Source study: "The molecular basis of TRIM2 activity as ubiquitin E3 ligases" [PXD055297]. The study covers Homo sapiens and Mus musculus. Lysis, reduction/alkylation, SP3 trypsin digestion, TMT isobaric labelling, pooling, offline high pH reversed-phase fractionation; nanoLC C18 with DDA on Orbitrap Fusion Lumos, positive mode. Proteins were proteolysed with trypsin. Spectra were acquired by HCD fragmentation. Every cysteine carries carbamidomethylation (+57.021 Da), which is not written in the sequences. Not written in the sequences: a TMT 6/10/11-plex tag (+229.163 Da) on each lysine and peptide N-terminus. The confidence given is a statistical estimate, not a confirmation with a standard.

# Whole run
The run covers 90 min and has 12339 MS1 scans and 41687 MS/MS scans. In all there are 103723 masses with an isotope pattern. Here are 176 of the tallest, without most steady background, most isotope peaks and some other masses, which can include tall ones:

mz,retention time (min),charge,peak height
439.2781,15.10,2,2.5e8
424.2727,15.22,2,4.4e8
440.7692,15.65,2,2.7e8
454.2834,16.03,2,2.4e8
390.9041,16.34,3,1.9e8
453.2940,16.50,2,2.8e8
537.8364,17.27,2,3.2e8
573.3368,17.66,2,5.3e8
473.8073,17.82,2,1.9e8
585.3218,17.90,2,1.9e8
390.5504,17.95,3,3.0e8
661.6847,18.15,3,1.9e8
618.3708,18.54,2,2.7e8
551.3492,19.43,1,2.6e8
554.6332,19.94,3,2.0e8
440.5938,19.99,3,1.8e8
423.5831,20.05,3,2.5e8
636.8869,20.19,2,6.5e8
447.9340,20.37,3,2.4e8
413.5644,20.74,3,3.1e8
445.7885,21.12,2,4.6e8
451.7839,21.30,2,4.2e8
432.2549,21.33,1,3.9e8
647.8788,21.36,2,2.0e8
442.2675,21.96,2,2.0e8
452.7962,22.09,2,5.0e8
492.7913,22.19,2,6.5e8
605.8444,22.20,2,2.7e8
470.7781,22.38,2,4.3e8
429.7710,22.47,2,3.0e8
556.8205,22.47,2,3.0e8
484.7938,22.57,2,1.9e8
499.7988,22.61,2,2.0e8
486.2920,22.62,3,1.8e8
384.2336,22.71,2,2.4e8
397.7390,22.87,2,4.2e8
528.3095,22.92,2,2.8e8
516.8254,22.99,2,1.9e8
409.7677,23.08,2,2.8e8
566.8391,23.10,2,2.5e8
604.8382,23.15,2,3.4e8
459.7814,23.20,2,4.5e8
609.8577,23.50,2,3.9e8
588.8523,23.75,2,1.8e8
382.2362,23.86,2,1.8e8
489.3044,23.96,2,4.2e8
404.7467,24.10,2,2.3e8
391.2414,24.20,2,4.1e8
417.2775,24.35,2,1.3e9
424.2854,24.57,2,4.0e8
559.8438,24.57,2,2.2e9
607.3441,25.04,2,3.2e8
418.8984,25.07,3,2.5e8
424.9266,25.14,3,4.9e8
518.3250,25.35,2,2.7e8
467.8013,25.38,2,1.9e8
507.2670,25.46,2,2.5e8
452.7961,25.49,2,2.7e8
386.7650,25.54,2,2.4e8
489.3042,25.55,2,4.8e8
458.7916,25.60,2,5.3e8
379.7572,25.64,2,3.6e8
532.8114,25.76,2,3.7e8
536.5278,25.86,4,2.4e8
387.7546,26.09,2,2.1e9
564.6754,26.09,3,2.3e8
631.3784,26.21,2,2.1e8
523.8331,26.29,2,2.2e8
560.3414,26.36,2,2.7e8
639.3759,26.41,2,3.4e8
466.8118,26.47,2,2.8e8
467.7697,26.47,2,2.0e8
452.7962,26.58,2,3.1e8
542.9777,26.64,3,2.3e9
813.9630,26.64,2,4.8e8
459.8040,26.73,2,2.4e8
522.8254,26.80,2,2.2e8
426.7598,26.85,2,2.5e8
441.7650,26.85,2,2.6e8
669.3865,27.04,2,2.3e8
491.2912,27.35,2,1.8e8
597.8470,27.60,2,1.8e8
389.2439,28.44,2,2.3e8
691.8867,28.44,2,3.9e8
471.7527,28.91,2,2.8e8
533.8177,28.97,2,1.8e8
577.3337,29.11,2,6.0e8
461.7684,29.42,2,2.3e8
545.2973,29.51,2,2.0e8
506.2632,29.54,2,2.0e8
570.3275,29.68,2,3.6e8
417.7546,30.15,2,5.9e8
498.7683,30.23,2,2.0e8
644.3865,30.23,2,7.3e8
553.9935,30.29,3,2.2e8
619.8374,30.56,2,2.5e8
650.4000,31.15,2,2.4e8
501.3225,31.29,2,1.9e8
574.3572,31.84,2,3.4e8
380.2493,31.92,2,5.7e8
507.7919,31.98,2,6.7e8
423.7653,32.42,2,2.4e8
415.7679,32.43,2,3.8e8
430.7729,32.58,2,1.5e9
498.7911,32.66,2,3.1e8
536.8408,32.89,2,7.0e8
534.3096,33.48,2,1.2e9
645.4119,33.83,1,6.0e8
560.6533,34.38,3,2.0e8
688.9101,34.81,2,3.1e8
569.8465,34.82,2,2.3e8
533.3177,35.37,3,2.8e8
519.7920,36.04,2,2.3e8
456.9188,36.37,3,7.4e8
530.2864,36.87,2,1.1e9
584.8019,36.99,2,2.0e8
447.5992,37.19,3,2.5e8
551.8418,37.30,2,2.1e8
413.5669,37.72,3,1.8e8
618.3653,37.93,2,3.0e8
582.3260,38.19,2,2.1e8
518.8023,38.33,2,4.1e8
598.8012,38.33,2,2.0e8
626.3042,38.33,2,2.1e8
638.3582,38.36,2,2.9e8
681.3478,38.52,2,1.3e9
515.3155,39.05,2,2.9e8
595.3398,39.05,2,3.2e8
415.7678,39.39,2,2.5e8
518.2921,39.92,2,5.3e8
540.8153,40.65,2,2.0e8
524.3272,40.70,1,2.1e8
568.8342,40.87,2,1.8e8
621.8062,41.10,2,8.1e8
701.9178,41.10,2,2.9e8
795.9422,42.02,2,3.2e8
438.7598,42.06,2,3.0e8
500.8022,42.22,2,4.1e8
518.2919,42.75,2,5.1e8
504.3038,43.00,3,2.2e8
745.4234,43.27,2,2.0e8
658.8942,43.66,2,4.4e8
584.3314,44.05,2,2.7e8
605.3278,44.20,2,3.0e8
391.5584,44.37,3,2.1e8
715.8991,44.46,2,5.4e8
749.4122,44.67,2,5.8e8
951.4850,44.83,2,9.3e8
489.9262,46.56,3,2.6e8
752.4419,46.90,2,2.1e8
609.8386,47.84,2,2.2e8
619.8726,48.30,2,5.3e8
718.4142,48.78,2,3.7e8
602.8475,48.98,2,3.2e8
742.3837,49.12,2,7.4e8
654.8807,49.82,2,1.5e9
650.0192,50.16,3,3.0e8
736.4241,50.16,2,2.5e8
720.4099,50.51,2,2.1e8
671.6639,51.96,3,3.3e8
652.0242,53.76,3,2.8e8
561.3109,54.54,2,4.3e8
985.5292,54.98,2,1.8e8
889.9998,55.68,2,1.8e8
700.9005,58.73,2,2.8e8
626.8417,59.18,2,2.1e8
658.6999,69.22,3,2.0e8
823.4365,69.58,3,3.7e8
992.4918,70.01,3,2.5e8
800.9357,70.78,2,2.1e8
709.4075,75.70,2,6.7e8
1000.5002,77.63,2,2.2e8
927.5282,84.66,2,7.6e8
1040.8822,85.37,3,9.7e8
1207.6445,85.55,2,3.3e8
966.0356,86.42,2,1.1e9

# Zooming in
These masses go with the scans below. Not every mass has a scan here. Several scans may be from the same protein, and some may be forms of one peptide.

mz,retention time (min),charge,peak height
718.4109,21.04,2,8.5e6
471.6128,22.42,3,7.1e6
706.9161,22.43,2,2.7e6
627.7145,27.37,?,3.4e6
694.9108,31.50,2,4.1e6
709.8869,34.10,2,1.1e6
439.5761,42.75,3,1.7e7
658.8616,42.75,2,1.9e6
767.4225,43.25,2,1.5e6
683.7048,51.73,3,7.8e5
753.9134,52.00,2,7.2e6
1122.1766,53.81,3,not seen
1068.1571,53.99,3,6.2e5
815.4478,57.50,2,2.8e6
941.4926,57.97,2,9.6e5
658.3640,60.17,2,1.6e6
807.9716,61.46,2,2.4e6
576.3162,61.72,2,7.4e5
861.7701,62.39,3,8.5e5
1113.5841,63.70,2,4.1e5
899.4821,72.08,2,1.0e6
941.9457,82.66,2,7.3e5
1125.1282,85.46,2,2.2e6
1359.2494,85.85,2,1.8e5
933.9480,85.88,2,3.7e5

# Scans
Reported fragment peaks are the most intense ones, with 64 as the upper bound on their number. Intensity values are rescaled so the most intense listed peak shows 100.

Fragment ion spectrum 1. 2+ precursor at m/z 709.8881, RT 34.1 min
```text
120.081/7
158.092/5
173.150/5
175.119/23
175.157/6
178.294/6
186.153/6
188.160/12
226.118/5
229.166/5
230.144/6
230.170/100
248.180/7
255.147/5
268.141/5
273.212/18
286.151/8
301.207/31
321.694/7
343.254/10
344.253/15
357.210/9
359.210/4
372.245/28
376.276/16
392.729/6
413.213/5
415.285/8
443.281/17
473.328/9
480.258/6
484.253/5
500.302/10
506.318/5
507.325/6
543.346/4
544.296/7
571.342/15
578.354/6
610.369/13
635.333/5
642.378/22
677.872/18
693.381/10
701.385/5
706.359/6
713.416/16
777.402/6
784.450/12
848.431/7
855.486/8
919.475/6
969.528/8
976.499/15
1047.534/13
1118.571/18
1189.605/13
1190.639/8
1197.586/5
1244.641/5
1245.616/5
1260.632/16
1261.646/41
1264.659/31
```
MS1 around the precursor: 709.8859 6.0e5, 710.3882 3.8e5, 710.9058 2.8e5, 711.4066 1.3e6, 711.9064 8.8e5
Assignments: y1 (175.119), y6 (635.333), y7 (706.359), y8 (777.402), y9 (848.431), y10 (919.475), y11 (976.499), y12 (1047.534), y13 (1118.571), b1 (301.207), b2 (372.245), b3 (443.281), b4 (500.302), b5 (571.342), b6 (642.378), b7 (713.416), b8 (784.450), b9 (855.486), b11 (969.528), y1-NH3 (158.092), y2-NH3 (286.151), a1 (273.212), a2 (344.253), a3 (415.285), a5 (543.346), precursor-NH3++ (701.385), Imm-F (120.081), tag ion (230.170)
Shortlist:
1) AAAGAAAAAGGFQR [near certain]

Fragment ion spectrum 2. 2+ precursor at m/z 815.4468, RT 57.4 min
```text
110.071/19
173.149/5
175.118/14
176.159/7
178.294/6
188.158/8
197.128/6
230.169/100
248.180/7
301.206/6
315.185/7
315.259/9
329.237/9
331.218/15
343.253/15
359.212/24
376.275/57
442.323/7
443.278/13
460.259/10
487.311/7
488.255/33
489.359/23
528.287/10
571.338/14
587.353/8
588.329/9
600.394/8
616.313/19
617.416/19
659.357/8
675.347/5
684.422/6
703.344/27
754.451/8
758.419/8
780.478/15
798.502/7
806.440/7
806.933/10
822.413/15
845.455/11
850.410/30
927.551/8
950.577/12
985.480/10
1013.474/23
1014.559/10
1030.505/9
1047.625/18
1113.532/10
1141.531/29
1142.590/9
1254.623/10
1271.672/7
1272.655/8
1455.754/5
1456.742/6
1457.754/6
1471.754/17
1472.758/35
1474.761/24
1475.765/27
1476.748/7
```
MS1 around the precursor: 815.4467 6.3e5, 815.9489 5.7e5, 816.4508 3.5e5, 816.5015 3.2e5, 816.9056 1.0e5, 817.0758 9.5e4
Assignments: y1 (376.275), y2 (489.359), y3 (617.416), y4 (780.478), y5 (927.551), y8 (1271.672), b1 (359.212), b2 (488.255), b3 (616.313), b4 (703.344), b5 (850.410), b6 (1013.474), b7 (1141.531), b8 (1254.623), y3-NH3 (600.394), a1 (331.218), a2 (460.259), a4 (675.347), a5 (822.413), a6 (985.480), a7 (1113.532), precursor-H2O++ (806.440), precursor-NH3++ (806.933), tag ion (230.169)
Shortlist:
1) EEQSFYQLK [near certain]

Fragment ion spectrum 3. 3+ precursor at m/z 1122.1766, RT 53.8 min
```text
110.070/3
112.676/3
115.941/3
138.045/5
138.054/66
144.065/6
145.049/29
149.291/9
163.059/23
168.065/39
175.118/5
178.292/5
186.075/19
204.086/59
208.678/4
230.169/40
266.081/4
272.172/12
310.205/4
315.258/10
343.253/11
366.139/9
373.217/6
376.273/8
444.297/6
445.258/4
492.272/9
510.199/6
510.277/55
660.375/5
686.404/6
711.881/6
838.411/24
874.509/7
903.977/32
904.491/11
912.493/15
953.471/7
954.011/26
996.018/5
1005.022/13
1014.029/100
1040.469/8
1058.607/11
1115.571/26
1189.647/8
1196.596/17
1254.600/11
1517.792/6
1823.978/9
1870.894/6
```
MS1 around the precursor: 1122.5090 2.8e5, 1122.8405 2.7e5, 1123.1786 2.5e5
Assignments: y1 (175.118), y2 (272.172), y3 (373.217), y4 (510.277), y7 (838.411), y9 (1040.469), y11 (1254.600), b1 (343.253), a1 (315.258), HexNAc fragment oxonium (138.054), HexNAc fragment oxonium (144.065), HexNAc-2H2O oxonium (168.065), HexNAc-H2O oxonium (186.075), HexNAc oxonium (204.086), HexHexNAc oxonium (366.139), Y0++ (912.493), Y1++ (1014.029), Y2++ (1115.571), Y3++ (1196.596), Y0 (1823.978), Imm-H (110.070), tag ion (230.169)
Shortlist:
1) IN(HexNAc2Hex7)ITISDVNDHTPR [very likely]

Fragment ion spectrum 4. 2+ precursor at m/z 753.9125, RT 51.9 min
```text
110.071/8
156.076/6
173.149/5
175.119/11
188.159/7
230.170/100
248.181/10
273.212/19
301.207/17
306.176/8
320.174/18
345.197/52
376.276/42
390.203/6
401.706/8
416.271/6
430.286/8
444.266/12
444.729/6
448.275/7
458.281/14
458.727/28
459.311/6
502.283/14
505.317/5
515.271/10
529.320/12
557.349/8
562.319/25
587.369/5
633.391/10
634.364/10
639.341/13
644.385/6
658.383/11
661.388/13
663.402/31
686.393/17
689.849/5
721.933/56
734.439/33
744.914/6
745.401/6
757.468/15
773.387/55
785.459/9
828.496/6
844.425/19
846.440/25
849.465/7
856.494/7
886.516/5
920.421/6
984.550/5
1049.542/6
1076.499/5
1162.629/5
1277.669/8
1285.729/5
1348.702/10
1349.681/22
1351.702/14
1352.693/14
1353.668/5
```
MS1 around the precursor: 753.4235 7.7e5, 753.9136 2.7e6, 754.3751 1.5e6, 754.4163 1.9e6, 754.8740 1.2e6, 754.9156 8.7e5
Assignments: y1 (376.276), y2 (505.317), y3 (634.364), y5 (846.440), b1 (301.207), b2 (448.275), b3 (562.319), b4 (661.388), a1 (273.212), a4 (633.391), precursor-H2O++ (744.914), precursor-NH3++ (745.401), tag ion (230.170)
Shortlist:
1) AFNVPDEEK [near certain]

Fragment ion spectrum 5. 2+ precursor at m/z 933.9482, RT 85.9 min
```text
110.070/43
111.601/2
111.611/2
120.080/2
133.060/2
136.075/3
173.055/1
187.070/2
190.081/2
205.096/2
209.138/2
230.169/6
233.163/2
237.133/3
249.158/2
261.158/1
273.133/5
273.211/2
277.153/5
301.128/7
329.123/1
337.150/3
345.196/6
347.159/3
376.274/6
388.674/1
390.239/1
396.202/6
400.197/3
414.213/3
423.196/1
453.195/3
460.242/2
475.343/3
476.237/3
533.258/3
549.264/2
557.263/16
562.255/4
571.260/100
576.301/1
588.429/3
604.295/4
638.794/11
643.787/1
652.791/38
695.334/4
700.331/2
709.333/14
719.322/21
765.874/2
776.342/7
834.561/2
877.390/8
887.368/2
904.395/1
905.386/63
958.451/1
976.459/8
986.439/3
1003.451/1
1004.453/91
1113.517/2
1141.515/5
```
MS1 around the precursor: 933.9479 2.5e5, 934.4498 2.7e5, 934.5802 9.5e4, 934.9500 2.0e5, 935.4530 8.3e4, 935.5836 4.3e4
Assignments: y1 (133.060), y2 (190.081), y3 (337.150), b1 (345.196), b2 (476.237), b3 (533.258), b4 (604.295), b5 (719.322), b6 (776.342), b7 (905.386), b8 (1004.453), b9 (1141.515), b9++ (571.260), b10++ (652.791), b11++ (709.333), b12++ (765.874), y2-NH3 (173.055), b7-H2O (887.368), b8-H2O (986.439), b9-H2O++ (562.255), b10-H2O++ (643.787), b11-H2O++ (700.331), a4 (576.301), a7 (877.390), a8 (976.459), a9 (1113.517), int(AD) (187.070), int(FG) (205.096), int(VH-CO) (209.138), int(IF-CO) (233.163), int(VH) (237.133), int(YL-CO) (249.158), int(IF) (261.158), int(HY-CO) (273.133), int(YL) (277.153), int(HY) (301.128), int(YLI) (390.239), int(VHY) (400.197), int(HYL) (414.213), int(GEVH) (423.196), Imm-H (110.070), Imm-F (120.080), Imm-Y (136.075), tag ion (230.169)
Shortlist:
1) DMGADGEVHYLIFGN [near certain]

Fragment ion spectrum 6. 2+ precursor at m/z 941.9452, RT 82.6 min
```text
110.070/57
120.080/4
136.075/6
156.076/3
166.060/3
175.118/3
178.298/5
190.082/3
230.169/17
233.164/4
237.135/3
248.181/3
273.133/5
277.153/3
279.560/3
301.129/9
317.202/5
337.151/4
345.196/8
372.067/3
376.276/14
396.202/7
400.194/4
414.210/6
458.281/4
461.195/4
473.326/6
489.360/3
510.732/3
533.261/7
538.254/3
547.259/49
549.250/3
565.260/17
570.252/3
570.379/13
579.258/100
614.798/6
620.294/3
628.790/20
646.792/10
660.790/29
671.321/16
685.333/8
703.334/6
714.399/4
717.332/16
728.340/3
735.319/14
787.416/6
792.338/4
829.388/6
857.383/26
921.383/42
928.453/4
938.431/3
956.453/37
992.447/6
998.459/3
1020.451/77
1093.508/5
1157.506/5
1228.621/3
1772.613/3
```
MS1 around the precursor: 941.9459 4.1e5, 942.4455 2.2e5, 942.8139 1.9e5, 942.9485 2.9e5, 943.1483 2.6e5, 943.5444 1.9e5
Against scan 5, this peptide measures about 15.99 Da heavier. Recurring here: that scan's b1, y2 and y3. Moved by the same mass: scan 5's b3 to 549.250, b4 to 620.294, b5 to 735.319, b6 to 792.338, b7 to 921.383.
Assignments: y2 (190.082), y3 (337.151), b1 (345.196), b3 (549.250), b4 (620.294), b5 (735.319), b6 (792.338), b7 (921.383), b8 (1020.451), b9 (1157.506), b9++ (579.258), b10++ (660.790), b11++ (717.332), b5-CH4SO (671.321), b6-CH4SO (728.340), b7-CH4SO (857.383), b8-CH4SO (956.453), b9-CH4SO (1093.508), b9-H2O++ (570.252), a1 (317.202), int(VH) (237.135), int(HY-CO) (273.133), int(YL) (277.153), int(HY) (301.129), Imm-H (110.070), Imm-F (120.080), Imm-Y (136.075), tag ion (230.169)
Shortlist:
1) DM(ox)GADGEVHYLIFGN [near certain]

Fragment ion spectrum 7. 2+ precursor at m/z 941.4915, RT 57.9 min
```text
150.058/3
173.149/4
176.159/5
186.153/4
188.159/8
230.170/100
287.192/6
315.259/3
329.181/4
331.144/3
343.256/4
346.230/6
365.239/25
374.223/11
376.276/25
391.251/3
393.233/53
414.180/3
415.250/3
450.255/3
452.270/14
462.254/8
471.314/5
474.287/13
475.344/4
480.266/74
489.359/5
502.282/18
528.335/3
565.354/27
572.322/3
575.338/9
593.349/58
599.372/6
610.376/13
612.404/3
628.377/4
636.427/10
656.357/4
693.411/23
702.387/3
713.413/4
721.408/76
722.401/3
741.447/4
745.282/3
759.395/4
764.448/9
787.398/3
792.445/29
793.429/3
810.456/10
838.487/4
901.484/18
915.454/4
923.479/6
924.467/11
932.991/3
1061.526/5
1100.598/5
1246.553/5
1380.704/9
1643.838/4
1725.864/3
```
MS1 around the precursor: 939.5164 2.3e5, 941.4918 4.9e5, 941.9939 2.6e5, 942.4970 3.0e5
Assignments: y1 (376.276), y2 (489.359), y3 (636.427), y5 (838.487), y10 (1380.704), b1 (287.192), b2 (374.223), b3 (502.282), b5 (656.357), b6 (787.398), b7 (915.454), b10 (1246.553), a2 (346.230), a3 (474.287), tag ion (230.170)
Shortlist:
1) GSQPGMQESDFLK [near certain]

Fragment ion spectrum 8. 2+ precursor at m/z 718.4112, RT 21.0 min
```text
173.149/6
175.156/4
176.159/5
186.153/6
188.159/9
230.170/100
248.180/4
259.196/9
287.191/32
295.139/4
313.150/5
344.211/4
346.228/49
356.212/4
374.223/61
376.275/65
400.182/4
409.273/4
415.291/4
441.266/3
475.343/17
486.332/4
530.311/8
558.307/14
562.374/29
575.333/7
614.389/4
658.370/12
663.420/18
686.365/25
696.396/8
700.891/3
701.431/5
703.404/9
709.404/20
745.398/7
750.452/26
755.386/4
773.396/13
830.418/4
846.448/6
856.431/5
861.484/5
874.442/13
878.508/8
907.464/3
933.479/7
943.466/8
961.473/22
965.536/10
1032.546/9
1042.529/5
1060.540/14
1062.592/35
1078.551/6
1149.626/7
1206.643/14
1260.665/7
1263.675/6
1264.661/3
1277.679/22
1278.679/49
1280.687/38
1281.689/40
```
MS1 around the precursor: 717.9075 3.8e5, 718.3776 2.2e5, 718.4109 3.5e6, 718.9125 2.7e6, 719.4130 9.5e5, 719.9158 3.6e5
Assignments: y1 (376.275), y2 (475.343), y3 (562.374), y4 (663.420), y5 (750.452), y6 (878.508), y7 (965.536), y8 (1062.592), y9 (1149.626), b1 (287.191), b2 (374.223), b4 (558.307), b5 (686.365), b6 (773.396), b7 (874.442), b8 (961.473), b9 (1060.540), y6-NH3 (861.484), b2-H2O (356.212), b6-H2O (755.386), b7-H2O (856.431), b8-H2O (943.466), b9-H2O (1042.529), a1 (259.196), a2 (346.228), a4 (530.311), a5 (658.370), a6 (745.398), a7 (846.448), a8 (933.479), a9 (1032.546), precursor-H2O++ (709.404), int(PSQ-H2O) (295.139), int(PSQ) (313.150), int(SPSQ) (400.182), tag ion (230.170)
Shortlist:
1) GSPSQSTSVK [near certain]

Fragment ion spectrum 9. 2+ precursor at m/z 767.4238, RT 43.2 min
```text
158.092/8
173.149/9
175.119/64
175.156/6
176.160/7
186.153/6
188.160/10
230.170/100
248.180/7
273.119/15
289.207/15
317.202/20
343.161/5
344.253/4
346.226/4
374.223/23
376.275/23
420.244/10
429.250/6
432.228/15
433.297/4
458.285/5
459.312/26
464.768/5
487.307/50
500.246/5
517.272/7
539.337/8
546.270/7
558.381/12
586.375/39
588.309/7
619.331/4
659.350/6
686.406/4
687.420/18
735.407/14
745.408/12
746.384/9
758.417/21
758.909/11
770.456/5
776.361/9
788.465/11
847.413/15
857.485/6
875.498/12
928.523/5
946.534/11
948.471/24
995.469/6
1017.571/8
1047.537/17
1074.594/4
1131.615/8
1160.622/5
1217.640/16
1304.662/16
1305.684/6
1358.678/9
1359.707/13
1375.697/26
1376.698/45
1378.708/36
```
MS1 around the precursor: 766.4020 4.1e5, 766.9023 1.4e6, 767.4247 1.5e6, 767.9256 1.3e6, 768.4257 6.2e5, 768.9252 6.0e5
Assignments: y1 (175.119), y5 (517.272), y6 (588.309), y7 (659.350), y8 (746.384), y9 (847.413), y10 (948.471), y11 (1047.537), y12 (1160.622), y13 (1217.640), b1 (317.202), b2 (374.223), b3 (487.307), b4 (586.375), b5 (687.420), b6 (788.465), b7 (875.498), b8 (946.534), b9 (1017.571), b10 (1074.594), b11 (1131.615), b13 (1359.707), y1-NH3 (158.092), y2-NH3 (273.119), y5-NH3 (500.246), b6-H2O (770.456), b7-H2O (857.485), b8-H2O (928.523), a1 (289.207), a2 (346.226), a3 (459.312), a4 (558.381), precursor-H2O++ (758.417), precursor-NH3++ (758.909), int(GGLD) (343.161), tag ion (230.170)
Shortlist:
1) SGLVTTSAAGGLDR [near certain]

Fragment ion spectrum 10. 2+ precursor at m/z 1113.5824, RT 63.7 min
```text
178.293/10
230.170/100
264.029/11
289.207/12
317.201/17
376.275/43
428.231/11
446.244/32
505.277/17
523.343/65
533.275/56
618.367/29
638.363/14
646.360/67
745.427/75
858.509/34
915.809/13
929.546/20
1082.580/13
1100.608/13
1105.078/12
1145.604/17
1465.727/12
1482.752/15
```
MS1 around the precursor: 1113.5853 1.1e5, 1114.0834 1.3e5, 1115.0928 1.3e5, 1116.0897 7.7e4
Assignments: y1 (376.275), y2 (523.343), y3 (638.363), b1 (317.201), b2 (446.244), b3 (533.275), b4 (646.360), b5 (745.427), b6 (858.509), b7 (929.546), b2-H2O (428.231), a1 (289.207), a3 (505.277), a4 (618.367), precursor-NH3++ (1105.078), tag ion (230.170)
Shortlist:
1) SESLVLATDTNNNDFK [near certain]

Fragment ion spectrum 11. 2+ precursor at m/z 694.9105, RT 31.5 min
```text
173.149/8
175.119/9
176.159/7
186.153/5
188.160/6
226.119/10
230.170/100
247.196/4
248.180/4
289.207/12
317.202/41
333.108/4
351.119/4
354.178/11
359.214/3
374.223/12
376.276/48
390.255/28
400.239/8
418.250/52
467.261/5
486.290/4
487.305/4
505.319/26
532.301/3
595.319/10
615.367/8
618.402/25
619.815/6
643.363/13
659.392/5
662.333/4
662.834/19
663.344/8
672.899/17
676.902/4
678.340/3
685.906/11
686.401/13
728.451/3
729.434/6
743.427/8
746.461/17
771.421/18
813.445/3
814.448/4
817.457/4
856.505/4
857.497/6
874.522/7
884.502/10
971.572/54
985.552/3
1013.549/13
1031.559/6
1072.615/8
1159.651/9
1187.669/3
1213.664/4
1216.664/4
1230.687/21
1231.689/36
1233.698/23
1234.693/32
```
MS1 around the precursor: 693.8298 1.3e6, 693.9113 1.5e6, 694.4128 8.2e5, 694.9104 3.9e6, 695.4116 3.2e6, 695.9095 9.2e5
Assignments: y1 (376.276), y2 (505.319), y4 (659.392), y7 (971.572), y7++ (486.290), y8 (1072.615), b1 (317.202), b2 (418.250), b7 (884.502), b8 (1013.549), y2-H2O (487.305), b2-H2O (400.239), a1 (289.207), a2 (390.255), a7 (856.505), a8 (985.552), precursor-H2O++ (685.906), precursor-NH3++ (686.401), tag ion (230.170)
Shortlist:
1) STNVVGPEK [very likely]

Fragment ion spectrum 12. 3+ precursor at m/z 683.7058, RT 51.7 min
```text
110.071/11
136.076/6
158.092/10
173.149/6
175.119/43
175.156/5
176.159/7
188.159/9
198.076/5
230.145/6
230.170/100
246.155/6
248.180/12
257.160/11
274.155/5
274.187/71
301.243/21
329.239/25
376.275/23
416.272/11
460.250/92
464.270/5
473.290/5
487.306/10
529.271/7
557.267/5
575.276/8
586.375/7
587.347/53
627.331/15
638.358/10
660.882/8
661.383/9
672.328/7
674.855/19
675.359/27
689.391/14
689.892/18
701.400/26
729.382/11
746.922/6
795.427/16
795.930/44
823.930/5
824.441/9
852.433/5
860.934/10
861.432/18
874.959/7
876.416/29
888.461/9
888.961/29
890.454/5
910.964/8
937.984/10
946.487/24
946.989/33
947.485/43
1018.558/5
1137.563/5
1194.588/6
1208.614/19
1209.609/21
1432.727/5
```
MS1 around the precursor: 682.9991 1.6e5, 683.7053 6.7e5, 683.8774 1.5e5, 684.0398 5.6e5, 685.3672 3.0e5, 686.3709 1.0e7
Assignments: y1 (175.119), y2 (274.187), y4 (460.250), y5 (575.276), y6 (672.328), y8 (876.416), y10++ (674.855), y14++ (860.934), b1 (329.239), b2 (416.272), b3 (487.306), b4 (586.375), b5 (701.400), b7++ (587.347), b8++ (660.882), b9++ (689.391), b11++ (795.427), b12++ (823.930), b13++ (888.461), b14++ (937.984), y1-NH3 (158.092), y2-NH3 (257.160), y5-H2O (557.267), y14-NH3++ (852.433), a1 (301.243), int(DK) (473.290), tag ion (230.170), b8++ isotope (661.383), y10++ isotope (675.359), b9++ isotope (689.892), y14++ isotope (861.432)
Shortlist:
1) VSAVDKDFGPN(deam)GEVR [near certain]

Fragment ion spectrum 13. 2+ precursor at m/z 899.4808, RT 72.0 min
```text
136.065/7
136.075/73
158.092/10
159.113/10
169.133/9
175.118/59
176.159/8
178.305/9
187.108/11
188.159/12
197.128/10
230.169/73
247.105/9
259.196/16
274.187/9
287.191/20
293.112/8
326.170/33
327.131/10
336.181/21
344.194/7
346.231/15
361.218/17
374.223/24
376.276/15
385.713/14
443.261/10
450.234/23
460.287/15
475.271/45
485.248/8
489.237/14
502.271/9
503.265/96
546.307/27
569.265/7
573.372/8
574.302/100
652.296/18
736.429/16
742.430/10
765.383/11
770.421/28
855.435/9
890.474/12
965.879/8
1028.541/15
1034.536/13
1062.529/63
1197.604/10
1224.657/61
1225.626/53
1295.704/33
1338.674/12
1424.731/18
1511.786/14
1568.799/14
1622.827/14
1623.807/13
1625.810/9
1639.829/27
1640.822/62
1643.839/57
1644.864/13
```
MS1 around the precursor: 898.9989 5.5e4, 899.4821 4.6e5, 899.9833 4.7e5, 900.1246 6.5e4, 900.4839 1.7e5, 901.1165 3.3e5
Assignments: y1 (175.118), y2 (274.187), y3 (361.218), y4 (460.287), y5 (573.372), y6 (736.429), y8 (1028.541), y10 (1224.657), y11 (1295.704), y12 (1424.731), y13 (1511.786), b1 (287.191), b2 (374.223), b3 (503.265), b4 (574.302), b6 (770.421), b8 (1062.529), b10 (1338.674), y1-NH3 (158.092), y3-NH3 (344.194), y4-NH3 (443.261), a1 (259.196), a2 (346.231), a3 (475.271), a4 (546.307), a6 (742.430), a8 (1034.536), precursor-H2O++ (890.474), int(VS-CO) (159.113), int(PV-CO) (169.133), int(VS) (187.108), int(PV) (197.128), int(EY) (293.112), int(PVE) (326.170), int(YY) (327.131), int(PVEY) (489.237), int(PVEYY) (652.296), int(PVEYYI) (765.383), Imm-Y (136.075), tag ion (230.169)
Shortlist:
1) GSEAPVEYYIVSVR [near certain]

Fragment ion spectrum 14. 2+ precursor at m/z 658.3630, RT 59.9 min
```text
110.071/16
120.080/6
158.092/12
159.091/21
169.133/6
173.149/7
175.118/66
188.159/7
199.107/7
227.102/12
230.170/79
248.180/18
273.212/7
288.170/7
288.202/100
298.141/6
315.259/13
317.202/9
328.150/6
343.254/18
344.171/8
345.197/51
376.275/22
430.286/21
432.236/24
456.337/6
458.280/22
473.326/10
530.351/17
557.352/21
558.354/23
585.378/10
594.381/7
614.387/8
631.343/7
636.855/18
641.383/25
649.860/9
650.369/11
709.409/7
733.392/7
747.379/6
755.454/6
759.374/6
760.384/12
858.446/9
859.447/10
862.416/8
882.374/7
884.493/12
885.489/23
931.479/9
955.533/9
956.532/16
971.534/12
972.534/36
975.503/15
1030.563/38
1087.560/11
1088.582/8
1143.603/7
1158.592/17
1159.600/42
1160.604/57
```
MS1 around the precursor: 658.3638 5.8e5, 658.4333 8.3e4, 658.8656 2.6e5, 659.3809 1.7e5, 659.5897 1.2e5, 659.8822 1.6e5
Assignments: y1 (175.118), y3 (432.236), y6 (759.374), y7 (858.446), y8 (971.534), b1 (345.197), b2 (458.280), b3 (557.352), b5 (755.454), b6 (884.493), b7 (955.533), y1-NH3 (158.092), y2-NH3 (344.171), a1 (317.202), a2 (430.286), precursor-NH3++ (649.860), int(PEA) (298.141), int(TPE) (328.150), Imm-W (159.091), tag ion (230.170), y7 isotope (859.447)
Shortlist:
1) DIVTPEAWR [near certain]

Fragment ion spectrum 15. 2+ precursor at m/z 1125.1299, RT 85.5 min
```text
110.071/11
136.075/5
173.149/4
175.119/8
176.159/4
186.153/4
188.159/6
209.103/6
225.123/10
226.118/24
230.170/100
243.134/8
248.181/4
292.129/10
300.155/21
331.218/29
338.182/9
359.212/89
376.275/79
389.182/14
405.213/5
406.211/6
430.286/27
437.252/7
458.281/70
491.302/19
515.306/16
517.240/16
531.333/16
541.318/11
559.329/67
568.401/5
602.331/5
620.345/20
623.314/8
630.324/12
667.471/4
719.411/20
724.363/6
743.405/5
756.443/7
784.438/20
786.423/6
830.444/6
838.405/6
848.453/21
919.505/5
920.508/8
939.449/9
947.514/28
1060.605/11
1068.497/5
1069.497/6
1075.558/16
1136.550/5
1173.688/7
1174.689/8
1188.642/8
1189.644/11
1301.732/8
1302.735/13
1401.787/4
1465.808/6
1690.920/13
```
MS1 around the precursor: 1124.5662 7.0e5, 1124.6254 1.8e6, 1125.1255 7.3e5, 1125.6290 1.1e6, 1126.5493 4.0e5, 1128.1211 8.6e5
Assignments: y1 (376.275), y2 (491.302), y3 (620.345), y4 (719.411), y5 (848.453), y7 (1060.605), y8 (1173.688), b1 (359.212), b2 (458.281), b3 (559.329), b5 (784.438), b6 (947.514), b7 (1075.558), b8 (1188.642), b9 (1301.732), y3-H2O (602.331), y5-H2O (830.444), b3-H2O (541.318), a1 (331.218), a2 (430.286), a3 (531.333), a5 (756.443), a6 (919.505), int(PQ) (226.118), int(QY) (292.129), int(PQY) (389.182), int(YQL) (405.213), int(PQYQ) (517.240), int(PQYQL) (630.324), int(PQYQLL) (743.405), Imm-Y (136.075), tag ion (230.170), a6 isotope (920.508), y8 isotope (1174.689), b8 isotope (1189.644), b9 isotope (1302.735)
Shortlist:
1) EVTPQYQLLVEVEDK via the M+1 peak [near certain]

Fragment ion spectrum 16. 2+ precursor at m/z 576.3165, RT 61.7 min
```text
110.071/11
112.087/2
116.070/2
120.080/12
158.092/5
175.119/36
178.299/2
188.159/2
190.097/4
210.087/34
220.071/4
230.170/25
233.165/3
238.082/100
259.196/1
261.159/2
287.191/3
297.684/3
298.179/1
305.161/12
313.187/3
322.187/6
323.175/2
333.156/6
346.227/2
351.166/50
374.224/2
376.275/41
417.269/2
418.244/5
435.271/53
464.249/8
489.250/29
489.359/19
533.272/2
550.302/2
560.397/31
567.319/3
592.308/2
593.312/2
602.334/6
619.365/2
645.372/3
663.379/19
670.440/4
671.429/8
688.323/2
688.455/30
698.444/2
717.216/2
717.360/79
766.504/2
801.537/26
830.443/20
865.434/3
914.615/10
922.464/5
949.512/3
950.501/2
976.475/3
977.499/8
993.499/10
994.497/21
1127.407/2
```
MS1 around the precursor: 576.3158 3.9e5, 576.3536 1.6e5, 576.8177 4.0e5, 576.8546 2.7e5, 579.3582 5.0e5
Assignments: y1 (175.119), y2 (322.187), y3 (435.271), y4 (550.302), y5 (663.379), y7 (865.434), b1 (287.191), b2 (374.224), b3 (489.250), b4 (602.334), b5 (717.360), b6 (830.443), y1-NH3 (158.092), y2-NH3 (305.161), y3-NH3 (418.244), y4-NH3 (533.272), y5-H2O (645.372), a1 (259.196), a2 (346.227), Imm-R-NH3 (112.087), Imm-F (120.080), tag ion (230.170)
Shortlist:
1) GSDLDLFR [near certain]

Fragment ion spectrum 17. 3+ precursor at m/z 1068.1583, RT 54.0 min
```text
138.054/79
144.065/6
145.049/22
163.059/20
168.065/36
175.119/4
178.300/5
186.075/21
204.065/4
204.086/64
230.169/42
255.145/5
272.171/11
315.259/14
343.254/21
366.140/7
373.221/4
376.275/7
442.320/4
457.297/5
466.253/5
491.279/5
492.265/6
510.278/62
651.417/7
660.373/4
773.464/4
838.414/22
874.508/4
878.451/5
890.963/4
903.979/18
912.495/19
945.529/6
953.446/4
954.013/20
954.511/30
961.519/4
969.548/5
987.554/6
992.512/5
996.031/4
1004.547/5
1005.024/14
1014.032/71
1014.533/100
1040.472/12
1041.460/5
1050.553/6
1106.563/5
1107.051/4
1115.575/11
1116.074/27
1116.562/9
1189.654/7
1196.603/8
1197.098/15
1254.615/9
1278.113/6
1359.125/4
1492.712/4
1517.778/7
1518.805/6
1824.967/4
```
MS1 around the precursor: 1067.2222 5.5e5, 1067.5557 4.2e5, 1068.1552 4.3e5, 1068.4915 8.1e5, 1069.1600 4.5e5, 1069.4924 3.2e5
Assignments: y1 (175.119), y2 (272.171), y3 (373.221), y4 (510.278), y7 (838.414), y8 (953.446), y9 (1040.472), y11 (1254.615), b1 (343.254), b2 (457.297), y2-NH3 (255.145), y4-H2O (492.265), b7-NH3 (969.548), a1 (315.259), HexNAc fragment oxonium (138.054), HexNAc fragment oxonium (144.065), HexNAc-2H2O oxonium (168.065), HexNAc-H2O oxonium (186.075), HexNAc oxonium (204.086), HexHexNAc oxonium (366.140), Y0++ (912.495), Y1++ (1014.032), Y2++ (1115.575), Y3++ (1196.603), tag ion (230.169), Y1++ isotope (1014.533), Y2++ isotope (1116.074), Y3++ isotope (1197.098)
Shortlist:
1) IN(HexNAc2Hex6)ITISDVNDHTPR [very likely]

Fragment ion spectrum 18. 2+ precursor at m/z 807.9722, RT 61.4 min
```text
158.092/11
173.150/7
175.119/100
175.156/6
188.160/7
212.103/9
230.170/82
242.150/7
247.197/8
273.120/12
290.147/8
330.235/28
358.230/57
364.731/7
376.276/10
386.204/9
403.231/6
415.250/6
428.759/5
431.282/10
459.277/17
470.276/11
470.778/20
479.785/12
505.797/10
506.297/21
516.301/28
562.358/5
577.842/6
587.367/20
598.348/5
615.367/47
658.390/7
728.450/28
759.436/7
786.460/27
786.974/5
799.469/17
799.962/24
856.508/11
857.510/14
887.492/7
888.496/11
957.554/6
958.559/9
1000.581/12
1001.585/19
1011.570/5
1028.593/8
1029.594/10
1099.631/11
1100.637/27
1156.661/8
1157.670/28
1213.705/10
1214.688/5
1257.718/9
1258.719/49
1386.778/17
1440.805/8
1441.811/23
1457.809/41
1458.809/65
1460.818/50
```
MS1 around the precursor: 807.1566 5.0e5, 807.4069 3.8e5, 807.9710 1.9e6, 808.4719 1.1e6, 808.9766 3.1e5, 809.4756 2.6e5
Assignments: y1 (175.119), y2 (290.147), y3 (403.231), y6 (658.390), y7 (759.436), y8 (887.492), y9 (1000.581), y11 (1156.661), y12 (1257.718), b1 (358.230), b2 (459.277), b3 (516.301), b4 (615.367), b5 (728.450), b6 (856.508), b7 (957.554), b8 (1028.593), b9 (1099.631), y1-NH3 (158.092), y2-NH3 (273.120), y3-NH3 (386.204), b4-NH3 (598.348), b8-NH3 (1011.570), a1 (330.235), a2 (431.282), a4 (587.367), precursor-NH3++ (799.469), int(IQ) (242.150), tag ion (230.170)
Shortlist:
1) QTGVIQTAAILDR [near certain]

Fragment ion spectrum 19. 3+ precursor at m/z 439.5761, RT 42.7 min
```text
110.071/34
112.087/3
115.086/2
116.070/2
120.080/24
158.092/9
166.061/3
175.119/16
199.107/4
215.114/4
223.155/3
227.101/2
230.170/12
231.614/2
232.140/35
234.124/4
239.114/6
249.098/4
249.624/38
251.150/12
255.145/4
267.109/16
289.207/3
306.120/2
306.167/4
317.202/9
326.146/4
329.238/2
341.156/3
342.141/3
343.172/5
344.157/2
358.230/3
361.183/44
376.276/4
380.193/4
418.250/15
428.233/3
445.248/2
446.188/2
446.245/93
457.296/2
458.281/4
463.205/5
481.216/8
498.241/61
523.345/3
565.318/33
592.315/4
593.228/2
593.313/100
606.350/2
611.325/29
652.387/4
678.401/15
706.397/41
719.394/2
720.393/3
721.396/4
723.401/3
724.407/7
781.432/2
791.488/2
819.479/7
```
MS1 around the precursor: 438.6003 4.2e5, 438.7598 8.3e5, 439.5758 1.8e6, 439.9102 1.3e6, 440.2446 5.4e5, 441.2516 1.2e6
Assignments: y1 (175.119), y2 (232.140), y3 (361.183), y4 (498.241), y4++ (249.624), y5 (611.325), y5++ (306.167), y6 (724.407), b1 (317.202), b2 (446.245), b3 (593.313), b4 (706.397), b5 (819.479), y1-NH3 (158.092), y2-NH3 (215.114), y3-H2O (343.172), y3-NH3 (344.157), y4-NH3 (481.216), b2-H2O (428.233), a1 (289.207), a2 (418.250), a3 (565.318), a4 (678.401), a5 (791.488), int(LH-CO) (223.155), int(HE-CO) (239.114), int(HE-H2O) (249.098), int(LH) (251.150), int(HE) (267.109), int(LHE) (380.193), Imm-H (110.071), Imm-R-NH3 (112.087), Imm-F (120.080), tag ion (230.170)
Shortlist:
1) SEFLLHEGR [near certain]

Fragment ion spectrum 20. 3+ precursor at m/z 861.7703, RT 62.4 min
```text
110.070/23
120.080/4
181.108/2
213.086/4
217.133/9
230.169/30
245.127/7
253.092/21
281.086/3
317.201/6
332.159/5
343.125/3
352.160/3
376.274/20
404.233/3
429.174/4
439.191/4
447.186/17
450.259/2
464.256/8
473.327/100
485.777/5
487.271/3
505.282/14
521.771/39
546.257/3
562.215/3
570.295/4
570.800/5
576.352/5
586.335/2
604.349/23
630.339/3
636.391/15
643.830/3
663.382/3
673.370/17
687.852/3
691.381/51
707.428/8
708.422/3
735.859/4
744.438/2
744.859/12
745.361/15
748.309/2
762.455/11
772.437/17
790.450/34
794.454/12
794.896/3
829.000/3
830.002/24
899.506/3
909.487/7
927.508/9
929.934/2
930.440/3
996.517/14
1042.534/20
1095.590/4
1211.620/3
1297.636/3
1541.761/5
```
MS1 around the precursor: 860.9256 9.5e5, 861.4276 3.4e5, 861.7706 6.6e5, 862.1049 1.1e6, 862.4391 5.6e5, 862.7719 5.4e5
Assignments: y1 (376.274), y2 (473.327), y3 (636.391), y4 (707.428), y5 (794.454), y6 (909.487), y7 (996.517), y8 (1095.590), y10 (1297.636), y12 (1541.761), b1 (317.201), b2 (404.233), b3 (505.282), b4 (604.349), b5 (691.381), b6 (790.450), b7 (927.508), b7++ (464.256), b8 (1042.534), b8++ (521.771), b9++ (570.295), b10++ (643.830), b12++ (744.859), b3-H2O (487.271), b4-H2O (586.335), b5-H2O (673.370), b6-H2O (772.437), b12-H2O++ (735.859), b16-H2O++ (929.934), a4 (576.352), a5 (663.382), a6 (762.455), int(DP) (213.086), int(PF-CO) (217.133), int(PF) (245.127), int(HD) (253.092), int(PFS) (332.159), int(VHD) (352.160), int(SVHD) (439.191), int(DPFS) (447.186), int(PFSDV) (546.257), Imm-H (110.070), Imm-F (120.080), tag ion (230.169), b9++ isotope (570.800), b12++ isotope (745.361), b16-H2O++ isotope (930.440)
Shortlist:
1) SSTVSVHDPFSDVSDSAYPK [near certain]

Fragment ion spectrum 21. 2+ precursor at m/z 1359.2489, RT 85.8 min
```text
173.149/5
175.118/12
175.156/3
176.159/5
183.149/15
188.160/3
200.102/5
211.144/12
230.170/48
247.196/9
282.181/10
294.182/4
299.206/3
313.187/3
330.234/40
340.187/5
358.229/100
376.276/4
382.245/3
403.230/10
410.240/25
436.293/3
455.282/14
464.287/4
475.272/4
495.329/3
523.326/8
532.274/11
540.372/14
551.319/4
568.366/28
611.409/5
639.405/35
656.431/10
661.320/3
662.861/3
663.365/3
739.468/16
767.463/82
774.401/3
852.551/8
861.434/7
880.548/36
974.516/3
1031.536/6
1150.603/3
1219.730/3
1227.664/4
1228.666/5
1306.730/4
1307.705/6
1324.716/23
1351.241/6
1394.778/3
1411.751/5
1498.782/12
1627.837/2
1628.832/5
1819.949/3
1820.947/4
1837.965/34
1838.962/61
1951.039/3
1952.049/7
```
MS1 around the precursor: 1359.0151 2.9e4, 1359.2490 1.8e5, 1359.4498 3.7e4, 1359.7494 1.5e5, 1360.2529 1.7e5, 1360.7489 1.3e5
Assignments: y1 (175.118), y3 (403.230), y4 (532.274), y5 (661.320), y6 (774.401), y7 (861.434), y8 (974.516), y9 (1031.536), y11 (1227.664), y12 (1324.716), y12++ (662.861), y13 (1411.751), y14 (1498.782), y15 (1627.837), y17 (1837.965), y18 (1951.039), b1 (358.229), b2 (455.282), b3 (568.366), b4 (639.405), b5 (767.463), b6 (880.548), b9 (1219.730), y17-H2O (1819.949), y17-NH3 (1820.947), a1 (330.234), a3 (540.372), a4 (611.409), a5 (739.468), a6 (852.551), int(PI-CO) (183.149), int(AQ) (200.102), int(PI) (211.144), int(PIA) (282.181), int(PPV) (294.182), int(IAQ) (313.187), int(PLE) (340.187), int(PIAQ) (410.240), int(PPVGL) (464.287), int(PIAQI) (523.326), int(PPVGLS) (551.319), tag ion (230.170), y12++ isotope (663.365), y11 isotope (1228.666), y15 isotope (1628.832), y17 isotope (1838.962)
Shortlist:
1) QPIAQIPLESSPPVGLSIEEVER [near certain]

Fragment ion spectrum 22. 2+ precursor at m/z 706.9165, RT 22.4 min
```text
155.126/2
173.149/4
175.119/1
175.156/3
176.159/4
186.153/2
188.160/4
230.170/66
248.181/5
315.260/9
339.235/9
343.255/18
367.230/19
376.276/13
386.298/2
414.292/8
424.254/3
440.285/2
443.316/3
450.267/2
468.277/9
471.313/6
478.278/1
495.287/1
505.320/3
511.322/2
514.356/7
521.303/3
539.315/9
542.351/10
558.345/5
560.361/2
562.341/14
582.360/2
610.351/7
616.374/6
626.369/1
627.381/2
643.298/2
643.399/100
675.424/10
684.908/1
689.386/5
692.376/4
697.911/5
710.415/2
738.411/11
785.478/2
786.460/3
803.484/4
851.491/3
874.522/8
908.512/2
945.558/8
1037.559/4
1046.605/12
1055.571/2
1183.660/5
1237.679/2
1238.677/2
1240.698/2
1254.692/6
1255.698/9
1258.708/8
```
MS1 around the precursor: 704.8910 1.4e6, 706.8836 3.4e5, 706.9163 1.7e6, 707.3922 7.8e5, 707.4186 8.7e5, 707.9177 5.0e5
Assignments: y1 (376.276), y2 (505.320), y3 (562.341), y4 (675.424), y5 (803.484), y6 (874.522), y7 (945.558), y8 (1046.605), b1 (367.230), b2 (468.277), b3 (539.315), b4 (610.351), b5 (738.411), b6 (851.491), b7 (908.512), b8 (1037.559), y5-H2O (785.478), y5-NH3 (786.460), b2-H2O (450.267), b3-H2O (521.303), a1 (339.235), a2 (440.285), a3 (511.322), a4 (582.360), a5 (710.415), precursor-H2O++ (697.911), tag ion (230.170)
Shortlist:
1) HTAAQLGEK [near certain]

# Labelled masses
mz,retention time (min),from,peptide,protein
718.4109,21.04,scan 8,GSPSQSTSVK,Fat4
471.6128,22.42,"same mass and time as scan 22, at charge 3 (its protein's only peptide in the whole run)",HTAAQLGEK,Slc12a2 (rests on one peptide)
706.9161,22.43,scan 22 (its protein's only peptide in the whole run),HTAAQLGEK,Slc12a2 (rests on one peptide)
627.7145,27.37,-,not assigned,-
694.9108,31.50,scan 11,STNVVGPEK,Jcad
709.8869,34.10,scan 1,AAAGAAAAAGGFQR,Arid1b
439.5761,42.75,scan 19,SEFLLHEGR,Arid1b
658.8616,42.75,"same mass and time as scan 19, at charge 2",SEFLLHEGR,Arid1b
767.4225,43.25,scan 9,SGLVTTSAAGGLDR,Fat4
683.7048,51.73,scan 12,VSAVDKDFGPN(deam)GEVR,Fat4
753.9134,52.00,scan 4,AFNVPDEEK,Fat4
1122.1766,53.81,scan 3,IN(HexNAc2Hex7)ITISDVNDHTPR,Fat4
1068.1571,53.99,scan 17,IN(HexNAc2Hex6)ITISDVNDHTPR,Fat4
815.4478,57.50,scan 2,EEQSFYQLK,Fat4
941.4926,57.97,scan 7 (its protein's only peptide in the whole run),GSQPGMQESDFLK,B3gat2 (rests on one peptide)
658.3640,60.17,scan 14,DIVTPEAWR,Arid1b
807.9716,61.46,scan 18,QTGVIQTAAILDR,Fat4
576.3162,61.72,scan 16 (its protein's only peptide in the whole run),GSDLDLFR,Dnajc14 (rests on one peptide)
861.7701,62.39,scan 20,SSTVSVHDPFSDVSDSAYPK,Arid1b
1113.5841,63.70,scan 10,SESLVLATDTNNNDFK,Jcad
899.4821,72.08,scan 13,GSEAPVEYYIVSVR,Fat4
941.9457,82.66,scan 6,DM(ox)GADGEVHYLIFGN,Fat4
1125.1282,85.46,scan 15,EVTPQYQLLVEVEDK via the M+1 peak,Fat4
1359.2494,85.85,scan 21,QPIAQIPLESSPPVGLSIEEVER,Fat4
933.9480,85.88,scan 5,DMGADGEVHYLIFGN,Fat4

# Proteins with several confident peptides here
- Scans 1, 14, 19 and 20: 4 peptides of AT-rich interactive domain-containing protein 1B (Arid1b, E9Q4N7). These scans cover residues 467-480, 1288-1307, 1687-1695 and 2270-2278 of its 2306 residues.
- Scans 2, 3, 4, 5, 6, 8, 9, 12, 13, 15, 17, 18 and 21: 11 peptides of Protocadherin Fat 4 (Fat4, Q2PZL6). These scans cover residues 211-225, 529-542, 857-865, 1122-1136, 1658-1671, 1686-1698, 1827-1840, 2751-2760, 3272-3280, 3328-3342 and 4774-4796 of its 4981 residues.
- Scans 10 and 11: 2 peptides of Junctional cadherin 5-associated protein (Jcad, Q5DTX6). These scans cover residues 589-604 and 1190-1198 of its 1320 residues.